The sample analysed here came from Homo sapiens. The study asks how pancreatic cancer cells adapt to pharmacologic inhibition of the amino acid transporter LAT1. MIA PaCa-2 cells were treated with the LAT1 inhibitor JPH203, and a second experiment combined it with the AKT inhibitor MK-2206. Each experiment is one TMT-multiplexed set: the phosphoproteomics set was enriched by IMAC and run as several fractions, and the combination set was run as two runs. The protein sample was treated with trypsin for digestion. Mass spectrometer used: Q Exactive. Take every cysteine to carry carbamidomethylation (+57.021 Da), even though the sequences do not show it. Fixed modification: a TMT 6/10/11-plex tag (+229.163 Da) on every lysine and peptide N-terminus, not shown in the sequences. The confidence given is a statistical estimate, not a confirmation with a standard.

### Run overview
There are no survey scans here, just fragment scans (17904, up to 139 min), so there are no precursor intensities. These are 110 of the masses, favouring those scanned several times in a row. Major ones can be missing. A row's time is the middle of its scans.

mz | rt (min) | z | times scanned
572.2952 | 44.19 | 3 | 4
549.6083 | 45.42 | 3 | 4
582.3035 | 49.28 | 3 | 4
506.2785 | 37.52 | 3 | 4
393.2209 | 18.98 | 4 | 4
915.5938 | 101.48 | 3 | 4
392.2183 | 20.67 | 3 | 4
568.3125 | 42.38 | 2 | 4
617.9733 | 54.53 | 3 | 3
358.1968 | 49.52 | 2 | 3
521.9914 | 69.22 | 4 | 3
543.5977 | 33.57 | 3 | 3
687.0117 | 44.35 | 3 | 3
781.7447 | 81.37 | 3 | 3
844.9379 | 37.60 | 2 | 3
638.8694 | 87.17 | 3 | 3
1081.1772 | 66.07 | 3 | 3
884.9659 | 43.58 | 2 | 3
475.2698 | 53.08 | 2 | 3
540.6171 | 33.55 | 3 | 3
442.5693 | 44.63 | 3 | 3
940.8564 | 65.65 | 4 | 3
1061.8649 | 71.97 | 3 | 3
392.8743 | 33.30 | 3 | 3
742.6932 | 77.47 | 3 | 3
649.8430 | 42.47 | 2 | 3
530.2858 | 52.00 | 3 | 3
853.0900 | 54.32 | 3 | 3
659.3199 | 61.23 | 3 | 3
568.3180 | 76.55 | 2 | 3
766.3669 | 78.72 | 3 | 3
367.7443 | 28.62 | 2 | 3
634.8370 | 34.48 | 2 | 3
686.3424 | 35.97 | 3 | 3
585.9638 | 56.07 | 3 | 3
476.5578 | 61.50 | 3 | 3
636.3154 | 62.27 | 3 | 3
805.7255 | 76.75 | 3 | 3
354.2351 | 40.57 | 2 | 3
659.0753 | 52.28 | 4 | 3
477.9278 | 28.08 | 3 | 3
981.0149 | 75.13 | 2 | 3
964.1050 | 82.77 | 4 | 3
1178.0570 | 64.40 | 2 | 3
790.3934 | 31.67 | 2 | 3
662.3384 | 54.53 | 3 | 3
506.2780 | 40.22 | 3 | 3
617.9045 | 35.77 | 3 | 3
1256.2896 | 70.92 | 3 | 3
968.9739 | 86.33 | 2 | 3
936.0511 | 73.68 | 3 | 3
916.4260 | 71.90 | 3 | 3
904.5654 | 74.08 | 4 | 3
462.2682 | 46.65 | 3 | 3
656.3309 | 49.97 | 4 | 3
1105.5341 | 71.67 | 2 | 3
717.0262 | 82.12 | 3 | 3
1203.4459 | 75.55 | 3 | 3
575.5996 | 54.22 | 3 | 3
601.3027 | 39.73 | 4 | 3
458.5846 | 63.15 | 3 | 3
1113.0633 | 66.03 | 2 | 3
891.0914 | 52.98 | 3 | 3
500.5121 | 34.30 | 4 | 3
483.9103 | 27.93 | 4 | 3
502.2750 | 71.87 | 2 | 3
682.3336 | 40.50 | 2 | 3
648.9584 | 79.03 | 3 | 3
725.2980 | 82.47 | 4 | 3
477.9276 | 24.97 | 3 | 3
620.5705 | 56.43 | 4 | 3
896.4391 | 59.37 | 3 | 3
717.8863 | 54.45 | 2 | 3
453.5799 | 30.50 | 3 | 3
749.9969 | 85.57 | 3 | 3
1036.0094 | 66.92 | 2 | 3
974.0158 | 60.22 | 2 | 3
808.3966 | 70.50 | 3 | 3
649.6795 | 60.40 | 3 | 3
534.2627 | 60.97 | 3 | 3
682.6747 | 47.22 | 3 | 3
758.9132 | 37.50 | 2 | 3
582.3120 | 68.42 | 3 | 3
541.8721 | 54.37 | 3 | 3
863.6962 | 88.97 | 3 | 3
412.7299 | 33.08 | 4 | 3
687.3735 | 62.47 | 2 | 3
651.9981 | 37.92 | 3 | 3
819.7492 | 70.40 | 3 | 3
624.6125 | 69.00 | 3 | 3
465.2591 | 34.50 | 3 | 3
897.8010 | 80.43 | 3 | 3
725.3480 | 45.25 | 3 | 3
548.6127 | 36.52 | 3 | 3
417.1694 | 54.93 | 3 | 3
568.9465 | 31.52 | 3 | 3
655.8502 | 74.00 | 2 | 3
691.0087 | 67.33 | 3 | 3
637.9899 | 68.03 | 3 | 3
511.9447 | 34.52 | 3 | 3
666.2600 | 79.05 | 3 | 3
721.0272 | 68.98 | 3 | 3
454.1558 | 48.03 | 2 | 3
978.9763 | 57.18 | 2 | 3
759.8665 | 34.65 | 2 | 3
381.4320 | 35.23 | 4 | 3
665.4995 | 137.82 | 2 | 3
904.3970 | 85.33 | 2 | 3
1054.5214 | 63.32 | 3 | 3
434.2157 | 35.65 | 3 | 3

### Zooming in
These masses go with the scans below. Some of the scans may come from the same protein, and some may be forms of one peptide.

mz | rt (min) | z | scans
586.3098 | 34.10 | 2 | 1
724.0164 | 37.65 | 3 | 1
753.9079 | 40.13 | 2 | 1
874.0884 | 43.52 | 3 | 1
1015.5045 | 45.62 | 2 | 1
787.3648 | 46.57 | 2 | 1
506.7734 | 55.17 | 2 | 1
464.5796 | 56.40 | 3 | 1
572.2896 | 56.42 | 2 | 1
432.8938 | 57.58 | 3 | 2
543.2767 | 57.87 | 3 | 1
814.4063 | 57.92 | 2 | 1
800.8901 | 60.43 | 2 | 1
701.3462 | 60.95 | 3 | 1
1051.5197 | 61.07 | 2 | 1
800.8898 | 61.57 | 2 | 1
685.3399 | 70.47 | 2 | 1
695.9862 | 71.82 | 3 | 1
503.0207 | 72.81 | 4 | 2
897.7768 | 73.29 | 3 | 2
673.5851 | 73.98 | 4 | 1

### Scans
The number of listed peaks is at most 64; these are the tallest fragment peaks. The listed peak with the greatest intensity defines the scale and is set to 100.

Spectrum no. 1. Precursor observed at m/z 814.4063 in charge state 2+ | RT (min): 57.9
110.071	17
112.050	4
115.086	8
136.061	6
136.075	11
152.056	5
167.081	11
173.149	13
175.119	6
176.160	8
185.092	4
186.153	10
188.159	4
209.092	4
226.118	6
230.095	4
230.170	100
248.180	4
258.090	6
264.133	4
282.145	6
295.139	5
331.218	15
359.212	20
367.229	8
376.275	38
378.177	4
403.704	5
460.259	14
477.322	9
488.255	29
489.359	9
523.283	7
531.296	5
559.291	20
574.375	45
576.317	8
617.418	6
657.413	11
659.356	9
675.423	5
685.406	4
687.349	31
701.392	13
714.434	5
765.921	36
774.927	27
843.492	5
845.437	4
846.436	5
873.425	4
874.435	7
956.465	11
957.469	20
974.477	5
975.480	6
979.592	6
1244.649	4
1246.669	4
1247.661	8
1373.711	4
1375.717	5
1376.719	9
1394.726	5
Peptide: EEAQWT(+79.97)PTK
Match confidence: 0.90
Protein: Centrosomal protein of 170 kDa (CEP170, Q5SW79)
Peak assignments:
230.170 intact tag
574.375 y3
376.275 y1
687.349 b4
488.255 b2
559.291 b3
359.212 b1
331.218 a1
460.259 a2
956.465 b6-98
657.413 y4-98
659.356 a4
477.322 y2
843.492 y5-98
531.296 a3
873.425 b5
845.437 a5

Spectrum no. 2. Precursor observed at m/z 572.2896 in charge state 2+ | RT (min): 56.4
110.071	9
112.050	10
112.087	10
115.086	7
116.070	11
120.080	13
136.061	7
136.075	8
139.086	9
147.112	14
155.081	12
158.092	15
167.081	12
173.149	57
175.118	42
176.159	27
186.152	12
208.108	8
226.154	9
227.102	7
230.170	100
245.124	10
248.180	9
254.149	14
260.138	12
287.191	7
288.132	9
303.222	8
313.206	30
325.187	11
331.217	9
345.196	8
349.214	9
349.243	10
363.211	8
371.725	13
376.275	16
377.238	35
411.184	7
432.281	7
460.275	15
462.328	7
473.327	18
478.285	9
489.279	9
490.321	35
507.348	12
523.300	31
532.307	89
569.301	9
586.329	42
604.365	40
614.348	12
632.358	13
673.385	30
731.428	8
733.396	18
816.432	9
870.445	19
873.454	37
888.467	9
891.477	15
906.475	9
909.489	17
Peptide: T(+79.97)FPGVASR
Match confidence: 0.99
Protein: Cell division cycle-associated protein 7 (CDCA7, Q9BWT1)
Peak assignments:
230.170 intact tag
175.118 y1
586.329 y6
523.300 precursor-98^2
733.396 y7
460.275 b2-98
158.092 y1-17
120.080 immonium F
614.348 b4-98
112.087 immonium R-17
245.124 y2-17
569.301 y6-17
489.279 y5
411.184 b1

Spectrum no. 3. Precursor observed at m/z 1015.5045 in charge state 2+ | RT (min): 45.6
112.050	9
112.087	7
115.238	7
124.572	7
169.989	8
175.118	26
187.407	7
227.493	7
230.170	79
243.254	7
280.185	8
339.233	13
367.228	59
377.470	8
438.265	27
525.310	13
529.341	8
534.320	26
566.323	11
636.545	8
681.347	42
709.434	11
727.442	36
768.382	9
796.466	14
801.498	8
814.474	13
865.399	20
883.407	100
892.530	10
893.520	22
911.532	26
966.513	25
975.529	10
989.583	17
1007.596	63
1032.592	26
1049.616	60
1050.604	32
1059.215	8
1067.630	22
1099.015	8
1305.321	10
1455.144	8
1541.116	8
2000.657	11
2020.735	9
Peptide: HAQDSDPRS(+79.97)PTLGIAR
Match confidence: 0.98
Protein: Cell division cycle-associated protein 3 (CDCA3, Q99618)
Peak assignments:
883.407 b6
230.170 intact tag
1049.616 y10-98
367.228 b1
681.347 b4
727.442 y7
438.265 b2
175.118 y1
966.513 precursor-98^2
865.399 b6-18
796.466 y8-98
525.310 y10-98^2
339.233 a1
709.434 y7-18
566.323 b3
768.382 b5
529.341 y5
112.087 immonium R-17

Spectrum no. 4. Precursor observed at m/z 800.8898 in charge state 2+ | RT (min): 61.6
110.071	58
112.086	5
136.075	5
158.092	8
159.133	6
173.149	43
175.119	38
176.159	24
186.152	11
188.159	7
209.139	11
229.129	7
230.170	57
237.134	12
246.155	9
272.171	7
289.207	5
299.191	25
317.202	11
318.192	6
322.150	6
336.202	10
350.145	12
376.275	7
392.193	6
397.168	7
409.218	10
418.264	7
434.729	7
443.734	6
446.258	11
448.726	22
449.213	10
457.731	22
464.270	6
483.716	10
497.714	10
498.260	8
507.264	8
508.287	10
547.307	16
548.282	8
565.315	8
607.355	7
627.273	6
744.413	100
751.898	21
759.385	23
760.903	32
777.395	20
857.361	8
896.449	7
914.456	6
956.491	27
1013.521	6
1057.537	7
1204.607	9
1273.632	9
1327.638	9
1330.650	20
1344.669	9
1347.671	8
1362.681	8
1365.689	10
Peptide: S(+79.97)FTPDHVVYAR
Match confidence: 0.98
Protein: Caveolae-associated protein 1 (CAVIN1, Q6NZI2)
Peak assignments:
744.413 y6
110.071 immonium H
230.170 intact tag
175.119 y1
956.491 y8
759.385 b5-98
448.726 b6-98^2
751.898 precursor-98^2
547.307 b3-98
237.134 int. HV
350.145 int. PDH
446.258 b2-98
209.139 int. HV-28
497.714 b6^2
508.287 y4
409.218 y3
336.202 int. HVV
449.213 int. PDHV
1204.607 y10
246.155 y2
158.092 y1-17
498.260 b7-98^2
548.282 int. PDHVV
857.361 b5
1057.537 y9
896.449 b6-98
607.355 y5
229.129 y2-17
397.168 b1
627.273 b3-18
392.193 y3-17
136.075 immonium Y
112.086 immonium R-17

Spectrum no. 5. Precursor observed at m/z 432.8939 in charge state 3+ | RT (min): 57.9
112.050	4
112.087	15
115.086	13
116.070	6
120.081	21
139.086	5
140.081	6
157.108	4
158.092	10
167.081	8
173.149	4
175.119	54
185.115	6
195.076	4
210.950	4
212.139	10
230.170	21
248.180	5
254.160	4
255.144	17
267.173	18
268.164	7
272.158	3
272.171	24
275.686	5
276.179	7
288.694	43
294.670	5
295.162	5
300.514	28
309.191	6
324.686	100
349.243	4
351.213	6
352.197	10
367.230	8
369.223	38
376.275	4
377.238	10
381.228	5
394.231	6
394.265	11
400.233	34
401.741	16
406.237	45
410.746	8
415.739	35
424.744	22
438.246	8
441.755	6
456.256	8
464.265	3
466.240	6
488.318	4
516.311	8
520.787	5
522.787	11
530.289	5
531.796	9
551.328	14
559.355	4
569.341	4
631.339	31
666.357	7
Peptide: FRDLS(+79.97)PPR
Match confidence: 0.99
Protein: CDK5 regulatory subunit-associated protein 2 (CDK5RAP2, Q96SN8)
Peak assignments:
324.686 b3^2
175.119 y1
369.223 y3
415.739 b5-98^2
400.233 precursor-98^3
631.339 b3-17
272.171 y2
230.170 intact tag
120.081 immonium F
267.173 b2^2
255.144 y2-17
112.087 immonium R-17
551.328 y5-98
158.092 y1-17
377.238 b1
352.197 y3-17
516.311 b2-17
438.246 y4-98
666.357 y6-98
351.213 y3-18
185.115 y3^2
381.228 b4^2
349.243 a1
254.160 y2-18
157.108 y1-18
464.265 b6-98^2

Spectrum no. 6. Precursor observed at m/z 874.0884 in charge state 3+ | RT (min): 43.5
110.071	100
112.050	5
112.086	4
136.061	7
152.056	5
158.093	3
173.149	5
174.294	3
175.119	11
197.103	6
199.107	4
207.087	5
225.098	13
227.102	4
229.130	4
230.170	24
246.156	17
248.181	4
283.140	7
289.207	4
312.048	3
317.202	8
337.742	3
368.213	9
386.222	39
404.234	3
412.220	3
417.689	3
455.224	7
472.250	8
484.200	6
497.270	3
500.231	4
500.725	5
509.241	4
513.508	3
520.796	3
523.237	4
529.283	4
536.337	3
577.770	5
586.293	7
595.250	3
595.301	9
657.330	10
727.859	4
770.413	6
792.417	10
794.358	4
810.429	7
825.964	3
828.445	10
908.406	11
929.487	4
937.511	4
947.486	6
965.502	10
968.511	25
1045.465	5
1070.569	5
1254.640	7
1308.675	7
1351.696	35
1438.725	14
Peptide: SS(+79.97)PVNNHHSPGQTPTLGQPEAR
Match confidence: 0.98
Protein: Centrosomal protein of 170 kDa (CEP170, Q5SW79) (or a close relative)
Peak assignments:
110.071 immonium H
386.222 b2-98
1351.696 y13
968.511 y9
230.170 intact tag
246.156 y2
1438.725 y14
225.098 int. HS
908.406 b6
175.119 y1
657.330 y6
317.202 b1
472.250 y4
1254.640 y12
810.429 b6-98
586.293 b9-98^2
455.224 y4-17
283.140 int. PGQ
770.413 y7
947.486 b7-98
197.103 int. HS-28
484.200 b2
1045.465 b7
207.087 int. HS-18
229.130 y2-17
523.237 b7^2
199.107 int. TP
112.086 immonium R-17
794.358 b5
289.207 a1
227.102 int. PE
497.270 int. PTLGQ
158.093 y1-17

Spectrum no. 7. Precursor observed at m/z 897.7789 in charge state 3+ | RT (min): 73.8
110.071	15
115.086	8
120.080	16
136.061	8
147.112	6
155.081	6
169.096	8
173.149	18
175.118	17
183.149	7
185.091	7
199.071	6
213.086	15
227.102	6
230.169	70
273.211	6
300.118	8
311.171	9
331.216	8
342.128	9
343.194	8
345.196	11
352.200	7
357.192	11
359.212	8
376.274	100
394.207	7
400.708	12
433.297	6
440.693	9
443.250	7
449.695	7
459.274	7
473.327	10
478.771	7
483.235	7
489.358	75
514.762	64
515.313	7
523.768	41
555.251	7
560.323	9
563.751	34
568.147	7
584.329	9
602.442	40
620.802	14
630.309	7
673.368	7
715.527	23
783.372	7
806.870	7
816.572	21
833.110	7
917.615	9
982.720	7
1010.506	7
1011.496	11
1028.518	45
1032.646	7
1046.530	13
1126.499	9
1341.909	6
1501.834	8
Peptide: ERS(+79.97)ESLDPDSSM(+15.99)DTTLILK
Match confidence: 0.90
Alternative assignments: ERSES(+79.97)LDPDSSM(+15.99)DTTLILK 0.05
The peaks do not settle the modification site.
Protein: Centrosomal protein of 170 kDa (CEP170, Q5SW79)
Peak assignments, taking the likeliest candidate:
376.274 y1
489.358 y2
230.169 intact tag
514.762 b7-98^2
1028.518 b7-98
602.442 y3
563.751 b7^2
715.527 y4
816.572 y5
213.086 int. DP
620.802 b9-98^2
400.708 b5-98^2
357.192 b4-98^2
917.615 y6
584.329 b3-98
1126.499 b7
440.693 b5-18^2
300.118 int. PDS
359.212 b1
1501.834 y12-64
331.216 a1
185.091 int. DP-28
1032.646 y7
449.695 b5^2
515.313 b2

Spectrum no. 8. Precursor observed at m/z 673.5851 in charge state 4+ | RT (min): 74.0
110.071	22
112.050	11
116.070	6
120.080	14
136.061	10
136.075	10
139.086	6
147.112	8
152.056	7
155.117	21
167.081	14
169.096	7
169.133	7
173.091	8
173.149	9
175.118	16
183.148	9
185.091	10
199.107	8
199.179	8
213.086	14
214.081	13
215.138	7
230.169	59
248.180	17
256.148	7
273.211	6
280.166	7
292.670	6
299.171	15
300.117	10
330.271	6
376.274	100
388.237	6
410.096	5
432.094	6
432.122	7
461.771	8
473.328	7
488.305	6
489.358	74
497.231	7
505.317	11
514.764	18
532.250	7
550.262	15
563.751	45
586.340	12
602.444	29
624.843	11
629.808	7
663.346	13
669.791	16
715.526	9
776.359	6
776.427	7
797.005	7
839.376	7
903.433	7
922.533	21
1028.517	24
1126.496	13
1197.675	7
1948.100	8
The same neutral mass as scan 7, at another charge and at about the same time. The peaks in common include that scan's b7, b7^2, y1, y2, y3 and y4.
Peptide: ERS(+79.97)ESLDPDSSM(+15.99)DTTLILK
Match confidence: 0.70
Alternative assignments: ERSES(+79.97)LDPDSSM(+15.99)DTTLILK 0.15
The peaks do not settle the modification site.
Protein: Centrosomal protein of 170 kDa (CEP170, Q5SW79)
Peak assignments, taking the likeliest candidate:
376.274 y1
489.358 y2
230.169 intact tag
563.751 b7^2
602.444 y3
1028.517 b7-98
514.764 b7-98^2
669.791 b9^2
1126.496 b7
300.117 int. PDS
715.526 y4
497.231 b6-18^2
292.670 b3-98^2

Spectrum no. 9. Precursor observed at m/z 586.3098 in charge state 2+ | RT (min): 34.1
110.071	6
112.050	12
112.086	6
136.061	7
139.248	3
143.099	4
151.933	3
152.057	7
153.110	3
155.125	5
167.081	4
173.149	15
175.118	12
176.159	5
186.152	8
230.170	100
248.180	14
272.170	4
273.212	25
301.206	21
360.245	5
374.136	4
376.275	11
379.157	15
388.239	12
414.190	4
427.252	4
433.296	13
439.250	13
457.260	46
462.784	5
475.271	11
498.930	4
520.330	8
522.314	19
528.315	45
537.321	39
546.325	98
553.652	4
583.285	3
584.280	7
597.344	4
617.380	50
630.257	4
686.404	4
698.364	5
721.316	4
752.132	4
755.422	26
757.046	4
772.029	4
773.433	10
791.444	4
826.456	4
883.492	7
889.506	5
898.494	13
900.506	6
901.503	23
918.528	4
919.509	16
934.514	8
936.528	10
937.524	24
Peptide: ASS(+79.97)PSGK
Match confidence: 0.99
Protein: Threonine--tRNA ligase 1, cytoplasmic (TARS1, P26639)
Peak assignments:
230.170 intact tag
617.380 y4
457.260 b3-98
537.321 precursor-98^2
273.212 a1
301.206 b1
433.296 y2
388.239 b2
376.275 y1
773.433 y6-98
520.330 y3
698.364 b6-98
360.245 a2
686.404 y5-98
721.316 b5-18

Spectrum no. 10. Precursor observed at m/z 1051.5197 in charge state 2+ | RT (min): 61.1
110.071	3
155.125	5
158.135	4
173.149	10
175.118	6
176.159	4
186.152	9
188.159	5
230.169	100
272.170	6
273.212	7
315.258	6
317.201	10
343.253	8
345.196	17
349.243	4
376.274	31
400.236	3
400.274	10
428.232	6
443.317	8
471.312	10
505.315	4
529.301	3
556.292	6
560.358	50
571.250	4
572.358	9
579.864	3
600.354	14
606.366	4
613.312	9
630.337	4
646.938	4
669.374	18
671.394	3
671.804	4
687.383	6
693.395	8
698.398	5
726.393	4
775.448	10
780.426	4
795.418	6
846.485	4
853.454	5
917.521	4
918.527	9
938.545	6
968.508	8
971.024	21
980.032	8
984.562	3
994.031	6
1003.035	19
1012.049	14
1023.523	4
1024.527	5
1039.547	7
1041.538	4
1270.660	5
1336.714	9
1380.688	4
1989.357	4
Peptide: DM(+15.99)QGLS(+79.97)LDAASQPSK
Match confidence: 0.90
Protein: Multivesicular body subunit 12A (MVB12A, Q96EY5)
Peak assignments:
230.169 intact tag
560.358 y3
376.274 y1
345.196 b1
775.448 y5
317.201 a1
613.312 b4-64
428.232 b2-64
556.292 b3-64
726.393 b5-64
917.521 y7
846.485 y6
671.394 y4-17

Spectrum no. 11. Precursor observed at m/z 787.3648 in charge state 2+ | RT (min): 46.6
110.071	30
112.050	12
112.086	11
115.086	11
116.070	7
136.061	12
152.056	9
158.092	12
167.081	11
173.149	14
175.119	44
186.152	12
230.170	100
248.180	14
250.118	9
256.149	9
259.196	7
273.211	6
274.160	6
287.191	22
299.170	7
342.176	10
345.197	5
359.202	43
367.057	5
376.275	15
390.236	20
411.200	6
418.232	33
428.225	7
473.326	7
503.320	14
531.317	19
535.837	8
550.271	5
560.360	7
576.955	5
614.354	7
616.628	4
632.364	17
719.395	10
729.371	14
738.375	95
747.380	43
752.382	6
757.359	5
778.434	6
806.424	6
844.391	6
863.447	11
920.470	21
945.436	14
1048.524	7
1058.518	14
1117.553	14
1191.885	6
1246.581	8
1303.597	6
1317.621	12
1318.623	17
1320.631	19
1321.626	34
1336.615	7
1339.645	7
Peptide: GMLTSSGGQS(+79.97)PSR
Match confidence: 0.99
Protein: Homeobox protein Hox-A3 (HOXA3, O43365)
Peak assignments:
230.170 intact tag
738.375 precursor-98^2
175.119 y1
359.202 y3
418.232 b2
287.191 b1
920.470 b8
390.236 a2
531.317 b3
632.364 b4
945.436 y10-98
1058.518 y11-98
1117.553 b10-98
503.320 a3
158.092 y1-17
863.447 b7
112.086 immonium R-17
342.176 y3-17
719.395 b5
1048.524 b9
259.196 a1
428.225 y4-98
614.354 b4-18
844.391 y9-98
778.434 a6
806.424 b6
757.359 y8-98

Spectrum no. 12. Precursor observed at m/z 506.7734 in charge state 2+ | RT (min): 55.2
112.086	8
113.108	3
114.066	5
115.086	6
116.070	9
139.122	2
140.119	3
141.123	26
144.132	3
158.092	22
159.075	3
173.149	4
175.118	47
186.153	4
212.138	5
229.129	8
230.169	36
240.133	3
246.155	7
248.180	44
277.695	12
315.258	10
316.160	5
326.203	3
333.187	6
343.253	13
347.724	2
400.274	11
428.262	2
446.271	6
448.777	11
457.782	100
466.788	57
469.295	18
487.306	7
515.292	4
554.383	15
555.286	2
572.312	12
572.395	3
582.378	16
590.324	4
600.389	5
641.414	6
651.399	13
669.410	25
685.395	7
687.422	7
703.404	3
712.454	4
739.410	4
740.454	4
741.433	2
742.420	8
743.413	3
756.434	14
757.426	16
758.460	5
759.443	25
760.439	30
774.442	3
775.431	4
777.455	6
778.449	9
Peptide: LGS(+79.97)LSAR
Match confidence: 0.99
Protein: Centrosomal protein of 170 kDa (CEP170, Q5SW79) (or a close relative)
Peak assignments:
457.782 precursor-98^2
175.118 y1
230.169 intact tag
669.410 b5-98
158.092 y1-17
469.295 b3-98
582.378 b4-98
343.253 b1
572.312 y6-98
400.274 b2
315.258 a1
229.129 y2-17
112.086 immonium R-17
246.155 y2
446.271 y4
333.187 y3
316.160 y3-17
740.454 b6-98
515.292 y5-98
159.075 int. SA
428.262 y4-18

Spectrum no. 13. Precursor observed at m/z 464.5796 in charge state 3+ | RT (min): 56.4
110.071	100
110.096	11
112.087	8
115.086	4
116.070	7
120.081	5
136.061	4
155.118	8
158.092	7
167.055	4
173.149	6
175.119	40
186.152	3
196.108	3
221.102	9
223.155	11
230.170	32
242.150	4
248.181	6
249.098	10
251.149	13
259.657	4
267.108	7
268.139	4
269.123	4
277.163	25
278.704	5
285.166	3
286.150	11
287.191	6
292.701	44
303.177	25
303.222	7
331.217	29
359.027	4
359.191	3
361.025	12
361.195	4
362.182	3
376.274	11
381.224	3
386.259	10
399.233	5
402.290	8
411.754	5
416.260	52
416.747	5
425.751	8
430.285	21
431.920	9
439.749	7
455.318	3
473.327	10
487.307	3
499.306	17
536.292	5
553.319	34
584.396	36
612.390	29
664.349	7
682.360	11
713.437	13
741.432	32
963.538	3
Peptide: TVS(+79.97)LEHLQR
Match confidence: 0.99
Protein: CDK5 regulatory subunit-associated protein 2 (CDK5RAP2, Q96SN8)
Peak assignments:
110.071 immonium H
416.260 y3
175.119 y1
553.319 y4
230.170 intact tag
741.432 b5-98
331.217 b1
612.390 b4-98
303.177 y2
277.163 y4^2
430.285 b2
499.306 b3-98
251.149 int. HL
286.150 y2-17
223.155 int. HL-28
682.360 y5
249.098 int. EH-18
431.920 precursor-98^3
112.087 immonium R-17
402.290 a2
158.092 y1-17
267.108 int. EH
664.349 y5-18
303.222 a1
439.749 b6-98^2
399.233 y3-17
536.292 y4-17
242.150 int. LQ
963.538 y8-98
285.166 y2-18

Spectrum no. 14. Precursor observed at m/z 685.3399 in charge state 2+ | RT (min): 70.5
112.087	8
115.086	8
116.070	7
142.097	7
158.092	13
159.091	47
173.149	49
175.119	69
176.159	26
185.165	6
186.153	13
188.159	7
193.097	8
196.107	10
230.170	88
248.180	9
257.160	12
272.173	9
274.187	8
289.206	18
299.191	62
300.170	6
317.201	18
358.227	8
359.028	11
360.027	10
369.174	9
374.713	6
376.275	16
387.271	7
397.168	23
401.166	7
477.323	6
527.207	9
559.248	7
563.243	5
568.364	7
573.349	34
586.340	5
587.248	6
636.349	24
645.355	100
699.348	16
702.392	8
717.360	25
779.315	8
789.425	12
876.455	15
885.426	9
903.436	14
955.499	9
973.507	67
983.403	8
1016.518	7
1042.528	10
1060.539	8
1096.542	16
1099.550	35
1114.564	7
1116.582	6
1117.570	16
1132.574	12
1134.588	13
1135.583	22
Peptide: S(+79.97)PSSEWLVR
Match confidence: 0.99
Protein: G patch domain-containing protein 2-like (GPATCH2L, Q9NWQ4)
Peak assignments:
230.170 intact tag
175.119 y1
973.507 y8
159.091 immonium W
573.349 y4
636.349 precursor-98^2
397.168 b1
699.348 b5-98
876.455 y7
158.092 y1-17
257.160 y2-17
789.425 y6
369.174 a1
885.426 b6-98
955.499 y8-18
112.087 immonium R-17
274.187 y2
983.403 b6
702.392 y5
779.315 b5-18
401.166 int. PSSE
387.271 y3
587.248 int. PSSEW
563.243 b3-18

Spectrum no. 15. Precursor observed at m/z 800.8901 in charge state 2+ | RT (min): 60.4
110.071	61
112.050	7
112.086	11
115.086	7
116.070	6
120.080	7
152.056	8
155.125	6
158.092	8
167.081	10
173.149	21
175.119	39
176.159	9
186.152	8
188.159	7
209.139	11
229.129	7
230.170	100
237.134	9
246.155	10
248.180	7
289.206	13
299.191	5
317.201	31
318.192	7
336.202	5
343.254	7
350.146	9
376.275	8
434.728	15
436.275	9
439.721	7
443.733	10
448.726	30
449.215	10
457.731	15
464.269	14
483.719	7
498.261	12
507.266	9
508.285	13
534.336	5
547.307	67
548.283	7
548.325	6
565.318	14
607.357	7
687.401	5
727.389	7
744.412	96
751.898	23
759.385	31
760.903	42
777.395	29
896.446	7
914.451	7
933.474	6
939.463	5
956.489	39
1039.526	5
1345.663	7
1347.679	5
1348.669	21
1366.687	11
The same precursor as scan 4. A modification may sit on another residue here, which would move the fragments between the two sites. Recurring here: that scan's y1, y2, y4, y5, y6 and y8.
Peptide: SFT(+79.97)PDHVVYAR
Match confidence: 0.99
Protein: Caveolae-associated protein 1 (CAVIN1, Q6NZI2)
Peak assignments:
230.170 intact tag
744.412 y6
547.307 b3-98
110.071 immonium H
175.119 y1
956.489 y8
759.385 b5-98
317.201 b1
448.726 b6-98^2
751.898 precursor-98^2
464.269 b2
289.206 a1
508.285 y4
498.261 b7-98^2
209.139 int. HV-28
112.086 immonium R-17
246.155 y2
449.215 int. PDHV
237.134 int. HV
350.146 int. PDH
436.275 a2
158.092 y1-17
548.283 int. PDHVV
727.389 y6-17
229.129 y2-17
896.446 b6-98
120.080 immonium F
607.357 y5
336.202 int. HVV
1039.526 y9-98
939.463 y8-17

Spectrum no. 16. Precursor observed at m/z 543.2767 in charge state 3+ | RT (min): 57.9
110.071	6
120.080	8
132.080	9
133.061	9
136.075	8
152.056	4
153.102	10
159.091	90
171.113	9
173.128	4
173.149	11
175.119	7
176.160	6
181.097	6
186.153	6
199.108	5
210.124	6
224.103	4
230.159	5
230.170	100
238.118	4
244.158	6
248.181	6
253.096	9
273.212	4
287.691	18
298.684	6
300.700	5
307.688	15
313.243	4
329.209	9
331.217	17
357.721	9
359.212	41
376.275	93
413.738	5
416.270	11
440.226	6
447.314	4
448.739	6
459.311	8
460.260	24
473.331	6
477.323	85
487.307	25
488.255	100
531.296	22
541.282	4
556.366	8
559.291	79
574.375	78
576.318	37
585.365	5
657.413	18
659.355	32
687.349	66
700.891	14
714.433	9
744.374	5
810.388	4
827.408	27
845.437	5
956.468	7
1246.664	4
The same neutral mass as scan 1, at another charge and at about the same time. The peaks in common include that scan's b1, b2, b3, b4, y1, y2 and y3.
Peptide: EEAQWT(+79.97)PTK
Match confidence: 0.99
Protein: Centrosomal protein of 170 kDa (CEP170, Q5SW79)
Peak assignments:
230.170 intact tag
488.255 b2
376.275 y1
159.091 immonium W
477.323 y2
559.291 b3
574.375 y3
687.349 b4
359.212 b1
659.355 a4
460.260 a2
531.296 a3
287.691 y3^2
657.413 y4-98
331.217 a1
171.113 int. PT-28
329.209 y4-98^2
459.311 y2-18
556.366 y3-18
956.468 b6-98
181.097 int. PT-18
230.159 y2-18^2
199.108 int. PT
541.282 b3-18

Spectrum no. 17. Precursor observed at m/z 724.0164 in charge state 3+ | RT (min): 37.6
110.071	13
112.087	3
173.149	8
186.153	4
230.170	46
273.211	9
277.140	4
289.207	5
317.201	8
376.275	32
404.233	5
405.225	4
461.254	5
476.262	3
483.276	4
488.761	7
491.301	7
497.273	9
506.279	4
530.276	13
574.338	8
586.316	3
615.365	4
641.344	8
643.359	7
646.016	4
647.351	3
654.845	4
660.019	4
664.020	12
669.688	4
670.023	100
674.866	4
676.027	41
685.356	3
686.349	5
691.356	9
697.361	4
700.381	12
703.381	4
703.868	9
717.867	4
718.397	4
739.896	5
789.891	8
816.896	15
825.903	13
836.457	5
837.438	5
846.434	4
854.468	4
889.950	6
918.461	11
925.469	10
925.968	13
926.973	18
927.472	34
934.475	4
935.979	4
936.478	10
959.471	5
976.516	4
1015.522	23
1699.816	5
Peptide: SSGS(+79.97)LGHRPSQEM(+15.99)DK
Match confidence: 0.95
Alternative assignments: SSGSLGHRPS(+79.97)QEM(+15.99)DK 0.05
The peaks do not settle the modification site.
Protein: Centrosomal protein of 170 kDa (CEP170, Q5SW79)
Peak assignments, taking the likeliest candidate:
230.170 intact tag
376.275 y1
1015.522 y7-64
110.071 immonium H
530.276 b4-98
700.381 b6-98
497.273 b8-98^2
691.356 precursor-98^3
574.338 y3-64
317.201 b1
491.301 y2
643.359 b5-98
404.233 b2
461.254 b3
289.207 a1
837.438 b7-98
717.867 b12-98^2
703.381 y4-64
112.087 immonium R-17

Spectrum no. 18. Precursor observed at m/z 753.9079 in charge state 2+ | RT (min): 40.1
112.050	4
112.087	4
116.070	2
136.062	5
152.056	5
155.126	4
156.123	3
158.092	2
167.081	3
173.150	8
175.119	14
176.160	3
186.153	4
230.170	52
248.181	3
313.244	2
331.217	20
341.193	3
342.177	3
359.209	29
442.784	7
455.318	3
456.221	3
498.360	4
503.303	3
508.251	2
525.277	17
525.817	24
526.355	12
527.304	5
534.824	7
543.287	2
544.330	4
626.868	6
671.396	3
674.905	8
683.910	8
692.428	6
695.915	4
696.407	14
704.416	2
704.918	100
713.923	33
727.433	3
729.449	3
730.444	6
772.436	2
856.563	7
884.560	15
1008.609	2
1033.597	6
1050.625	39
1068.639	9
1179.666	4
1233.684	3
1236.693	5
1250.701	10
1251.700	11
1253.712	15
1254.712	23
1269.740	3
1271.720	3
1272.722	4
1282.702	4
Peptide: EPAKPSPS(+79.97)R
Match confidence: 0.90
Alternative assignments: EPAKPS(+79.97)PSR 0.10
The peaks do not settle the modification site.
Protein: RalA-binding protein 1 (RALBP1, Q15311)
Peak assignments, taking the likeliest candidate:
704.918 precursor-98^2
230.170 intact tag
1050.625 b6-18
359.209 b1
525.817 b6-18^2
331.217 a1
525.277 y5-98
884.560 b4
175.119 y1
526.355 int. PAK
1068.639 b6
442.784 b4^2
534.824 b6^2
856.563 a4
527.304 b3
112.087 immonium R-17
341.193 y3-98
455.318 int. KP
158.092 y1-17

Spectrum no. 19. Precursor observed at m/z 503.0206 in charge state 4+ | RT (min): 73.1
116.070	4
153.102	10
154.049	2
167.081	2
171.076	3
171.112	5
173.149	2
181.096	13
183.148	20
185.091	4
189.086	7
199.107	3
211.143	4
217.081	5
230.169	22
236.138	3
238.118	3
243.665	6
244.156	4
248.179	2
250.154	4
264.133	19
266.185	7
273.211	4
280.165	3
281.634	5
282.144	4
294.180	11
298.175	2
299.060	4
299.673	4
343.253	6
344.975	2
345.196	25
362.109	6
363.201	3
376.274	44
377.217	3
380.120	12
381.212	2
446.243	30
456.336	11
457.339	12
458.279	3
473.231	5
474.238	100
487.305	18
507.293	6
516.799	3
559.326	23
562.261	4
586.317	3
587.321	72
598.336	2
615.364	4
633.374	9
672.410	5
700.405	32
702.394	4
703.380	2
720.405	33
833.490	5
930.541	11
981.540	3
Peptide: DEILPTT(+79.97)PISEQK
Match confidence: 0.90
Alternative assignments: DEILPT(+79.97)TPISEQK 0.05
The peaks do not settle the modification site.
Protein: Small ribosomal subunit protein uS3 (RPS3, P23396)
Peak assignments, taking the likeliest candidate:
474.238 b2
587.321 b3
376.274 y1
720.405 y4
700.405 b4
446.243 a2
345.196 b1
559.326 a3
230.169 intact tag
183.148 int. LP-28
487.305 y2-17
181.096 int. PT-18
380.120 int. PTT(+79.97)
930.541 y6
633.374 y3
189.086 int. SE-28
362.109 int. PTT(+79.97)-18
507.293 y7-98^2
171.112 int. PT-28
217.081 int. SE
672.410 a4
833.490 y5
702.394 y4-18
244.156 y2-17^2
211.143 int. LP
615.364 y3-18
280.165 int. PIS-18
199.107 int. PT
981.540 b7-98
703.380 y4-17
298.175 int. PIS

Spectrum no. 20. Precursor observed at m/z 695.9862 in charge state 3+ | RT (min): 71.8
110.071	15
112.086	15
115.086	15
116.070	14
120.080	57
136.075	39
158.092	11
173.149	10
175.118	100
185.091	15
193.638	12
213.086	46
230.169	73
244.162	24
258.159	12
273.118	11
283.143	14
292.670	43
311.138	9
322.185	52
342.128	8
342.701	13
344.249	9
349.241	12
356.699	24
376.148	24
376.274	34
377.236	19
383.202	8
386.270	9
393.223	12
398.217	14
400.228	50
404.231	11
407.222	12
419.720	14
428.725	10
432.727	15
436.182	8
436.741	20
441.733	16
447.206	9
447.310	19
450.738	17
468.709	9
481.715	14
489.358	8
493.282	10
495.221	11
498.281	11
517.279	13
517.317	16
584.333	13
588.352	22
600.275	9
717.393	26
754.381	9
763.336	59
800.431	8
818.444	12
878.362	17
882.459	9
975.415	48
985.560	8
Peptide: RES(+79.97)QTSIPDYFYDR
Match confidence: 0.98
Protein: Tudor domain-containing protein 3 (TDRD3, Q9H7E2)
Peak assignments:
175.118 y1
230.169 intact tag
763.336 y5
120.080 immonium F
975.415 y7
292.670 b3-98^2
136.075 immonium Y
376.148 int. PDY
356.699 b4-98^2
450.738 b6-98^2
878.362 y6
112.086 immonium R-17
584.333 b3-98
258.159 b2^2
193.638 b1^2
407.222 b5-98^2
498.281 b2-17
158.092 y1-17
273.118 y2-17
600.275 y4
386.270 b1
447.206 b5-18^2
436.182 y3-17

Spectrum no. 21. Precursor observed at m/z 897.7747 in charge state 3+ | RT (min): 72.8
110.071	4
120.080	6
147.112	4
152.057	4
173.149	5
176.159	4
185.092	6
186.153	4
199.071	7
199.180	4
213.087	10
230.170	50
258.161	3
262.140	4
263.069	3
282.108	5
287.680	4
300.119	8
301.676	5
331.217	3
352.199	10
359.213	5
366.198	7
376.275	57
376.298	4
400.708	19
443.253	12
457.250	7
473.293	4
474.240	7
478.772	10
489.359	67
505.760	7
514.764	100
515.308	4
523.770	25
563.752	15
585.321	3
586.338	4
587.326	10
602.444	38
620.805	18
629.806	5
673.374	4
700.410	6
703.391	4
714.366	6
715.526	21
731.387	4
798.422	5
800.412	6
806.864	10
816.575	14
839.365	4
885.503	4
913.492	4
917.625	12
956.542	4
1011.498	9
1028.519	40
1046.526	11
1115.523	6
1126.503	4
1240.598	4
The same precursor as scan 7. A modification may sit on another residue here, which would move the fragments between the two sites. The peaks in common include that scan's b7, b7^2, y1, y2, y3, y4, y5 and y6.
Peptide: ERSES(+79.97)LDPDSSM(+15.99)DTTLILK
Match confidence: 0.99
Protein: Centrosomal protein of 170 kDa (CEP170, Q5SW79)
Peak assignments:
514.764 b7-98^2
489.359 y2
376.275 y1
230.170 intact tag
1028.519 b7-98
602.444 y3
715.526 y4
400.708 b5-98^2
620.805 b9-98^2
563.752 b7^2
816.575 y5
917.625 y6
213.087 int. DP
300.119 int. PDS
457.250 b6-98^2
366.198 b4^2
800.412 b5-98
714.366 b4-17
185.092 int. DP-28
282.108 int. PDS-18
359.213 b1
301.676 b3^2
703.391 a4
515.308 b2
731.387 b4
1126.503 b7
1240.598 b9-98
913.492 b6-98
258.161 b2^2
585.321 b3-17
263.069 int. M(+15.99)D
331.217 a1

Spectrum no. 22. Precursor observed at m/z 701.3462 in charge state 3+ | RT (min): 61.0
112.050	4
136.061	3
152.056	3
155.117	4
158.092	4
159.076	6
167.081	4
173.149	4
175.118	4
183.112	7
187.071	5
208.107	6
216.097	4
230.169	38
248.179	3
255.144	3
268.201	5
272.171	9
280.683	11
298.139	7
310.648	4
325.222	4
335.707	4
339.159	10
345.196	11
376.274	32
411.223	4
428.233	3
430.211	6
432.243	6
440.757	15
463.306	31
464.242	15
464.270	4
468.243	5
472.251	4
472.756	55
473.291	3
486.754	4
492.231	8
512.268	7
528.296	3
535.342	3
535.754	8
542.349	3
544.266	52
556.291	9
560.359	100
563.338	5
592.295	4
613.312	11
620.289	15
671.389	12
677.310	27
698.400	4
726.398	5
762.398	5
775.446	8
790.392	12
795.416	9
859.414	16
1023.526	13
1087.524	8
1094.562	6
Same neutral mass as scan 10, at another charge and at about the same time. Recurring here: scan 10's b1, y1, y3 and y5.
Peptide: DM(+15.99)QGLS(+79.97)LDAASQPSK
Match confidence: 0.99
Protein: Multivesicular body subunit 12A (MVB12A, Q96EY5)
Peak assignments:
560.359 y3
230.169 intact tag
376.274 y1
463.306 y2
677.310 b4
859.414 b6-98
620.289 b3
671.389 y4-17
790.392 b5
280.683 y3^2
613.312 b4-64
345.196 b1
272.171 y3-17^2
556.291 b3-64
1087.524 b8-98
492.231 b2
775.446 y5
159.076 int. AS
762.398 a5
726.398 b5-64
187.071 int. DA
592.295 a3
335.707 y4-18^2
216.097 int. SQ
428.233 b2-64
542.349 y3-18

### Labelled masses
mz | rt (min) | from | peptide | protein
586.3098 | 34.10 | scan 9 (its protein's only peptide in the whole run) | ASS(+79.97)PSGK | TARS1 (rests on one peptide)
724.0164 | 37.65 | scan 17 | SSGS(+79.97)LGHRPSQEM(+15.99)DK (site uncertain) | CEP170
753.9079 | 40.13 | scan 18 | EPAKPSPS(+79.97)R (site uncertain) | RALBP1
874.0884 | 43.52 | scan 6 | SS(+79.97)PVNNHHSPGQTPTLGQPEAR | CEP170 (or a close relative)
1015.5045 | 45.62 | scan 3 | HAQDSDPRS(+79.97)PTLGIAR | CDCA3
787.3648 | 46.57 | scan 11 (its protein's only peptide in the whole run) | GMLTSSGGQS(+79.97)PSR | HOXA3 (rests on one peptide)
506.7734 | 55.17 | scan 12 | LGS(+79.97)LSAR | CEP170 (or a close relative)
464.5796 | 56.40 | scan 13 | TVS(+79.97)LEHLQR | CDK5RAP2
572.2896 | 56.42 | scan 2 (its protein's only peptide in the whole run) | T(+79.97)FPGVASR | CDCA7 (rests on one peptide)
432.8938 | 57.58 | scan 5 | FRDLS(+79.97)PPR | CDK5RAP2
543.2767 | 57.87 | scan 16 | EEAQWT(+79.97)PTK | CEP170
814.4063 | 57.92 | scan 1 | EEAQWT(+79.97)PTK | CEP170
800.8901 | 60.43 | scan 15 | SFT(+79.97)PDHVVYAR | CAVIN1
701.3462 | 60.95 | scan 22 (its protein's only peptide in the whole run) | DM(+15.99)QGLS(+79.97)LDAASQPSK | MVB12A (rests on one peptide)
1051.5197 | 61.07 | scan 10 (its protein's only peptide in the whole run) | DM(+15.99)QGLS(+79.97)LDAASQPSK | MVB12A (rests on one peptide)
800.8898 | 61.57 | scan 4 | S(+79.97)FTPDHVVYAR | CAVIN1
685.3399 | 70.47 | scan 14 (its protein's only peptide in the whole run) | S(+79.97)PSSEWLVR | GPATCH2L (rests on one peptide)
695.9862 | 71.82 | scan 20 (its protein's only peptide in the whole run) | RES(+79.97)QTSIPDYFYDR | TDRD3 (rests on one peptide)
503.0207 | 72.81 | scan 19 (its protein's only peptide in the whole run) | DEILPTT(+79.97)PISEQK (site uncertain) | RPS3 (rests on one peptide)
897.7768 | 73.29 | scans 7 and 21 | ERSES(+79.97)LDPDSSM(+15.99)DTTLILK | CEP170
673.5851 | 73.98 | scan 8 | ERS(+79.97)ESLDPDSSM(+15.99)DTTLILK (site uncertain) | CEP170

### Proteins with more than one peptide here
- Scans 1, 6, 7, 8, 12, 16, 17 and 21: 5 peptides of Centrosomal protein of 170 kDa (CEP170, Q5SW79). These scans cover residues 463-477, 755-763, 877-895, 1158-1164 and 1521-1542 of its 1584 residues. 2 of the peptides could also come from a close relative.
- Scans 5 and 13: 2 peptides of CDK5 regulatory subunit-associated protein 2 (CDK5RAP2, Q96SN8). These scans cover residues 1234-1241 and 1488-1496 of its 1893 residues.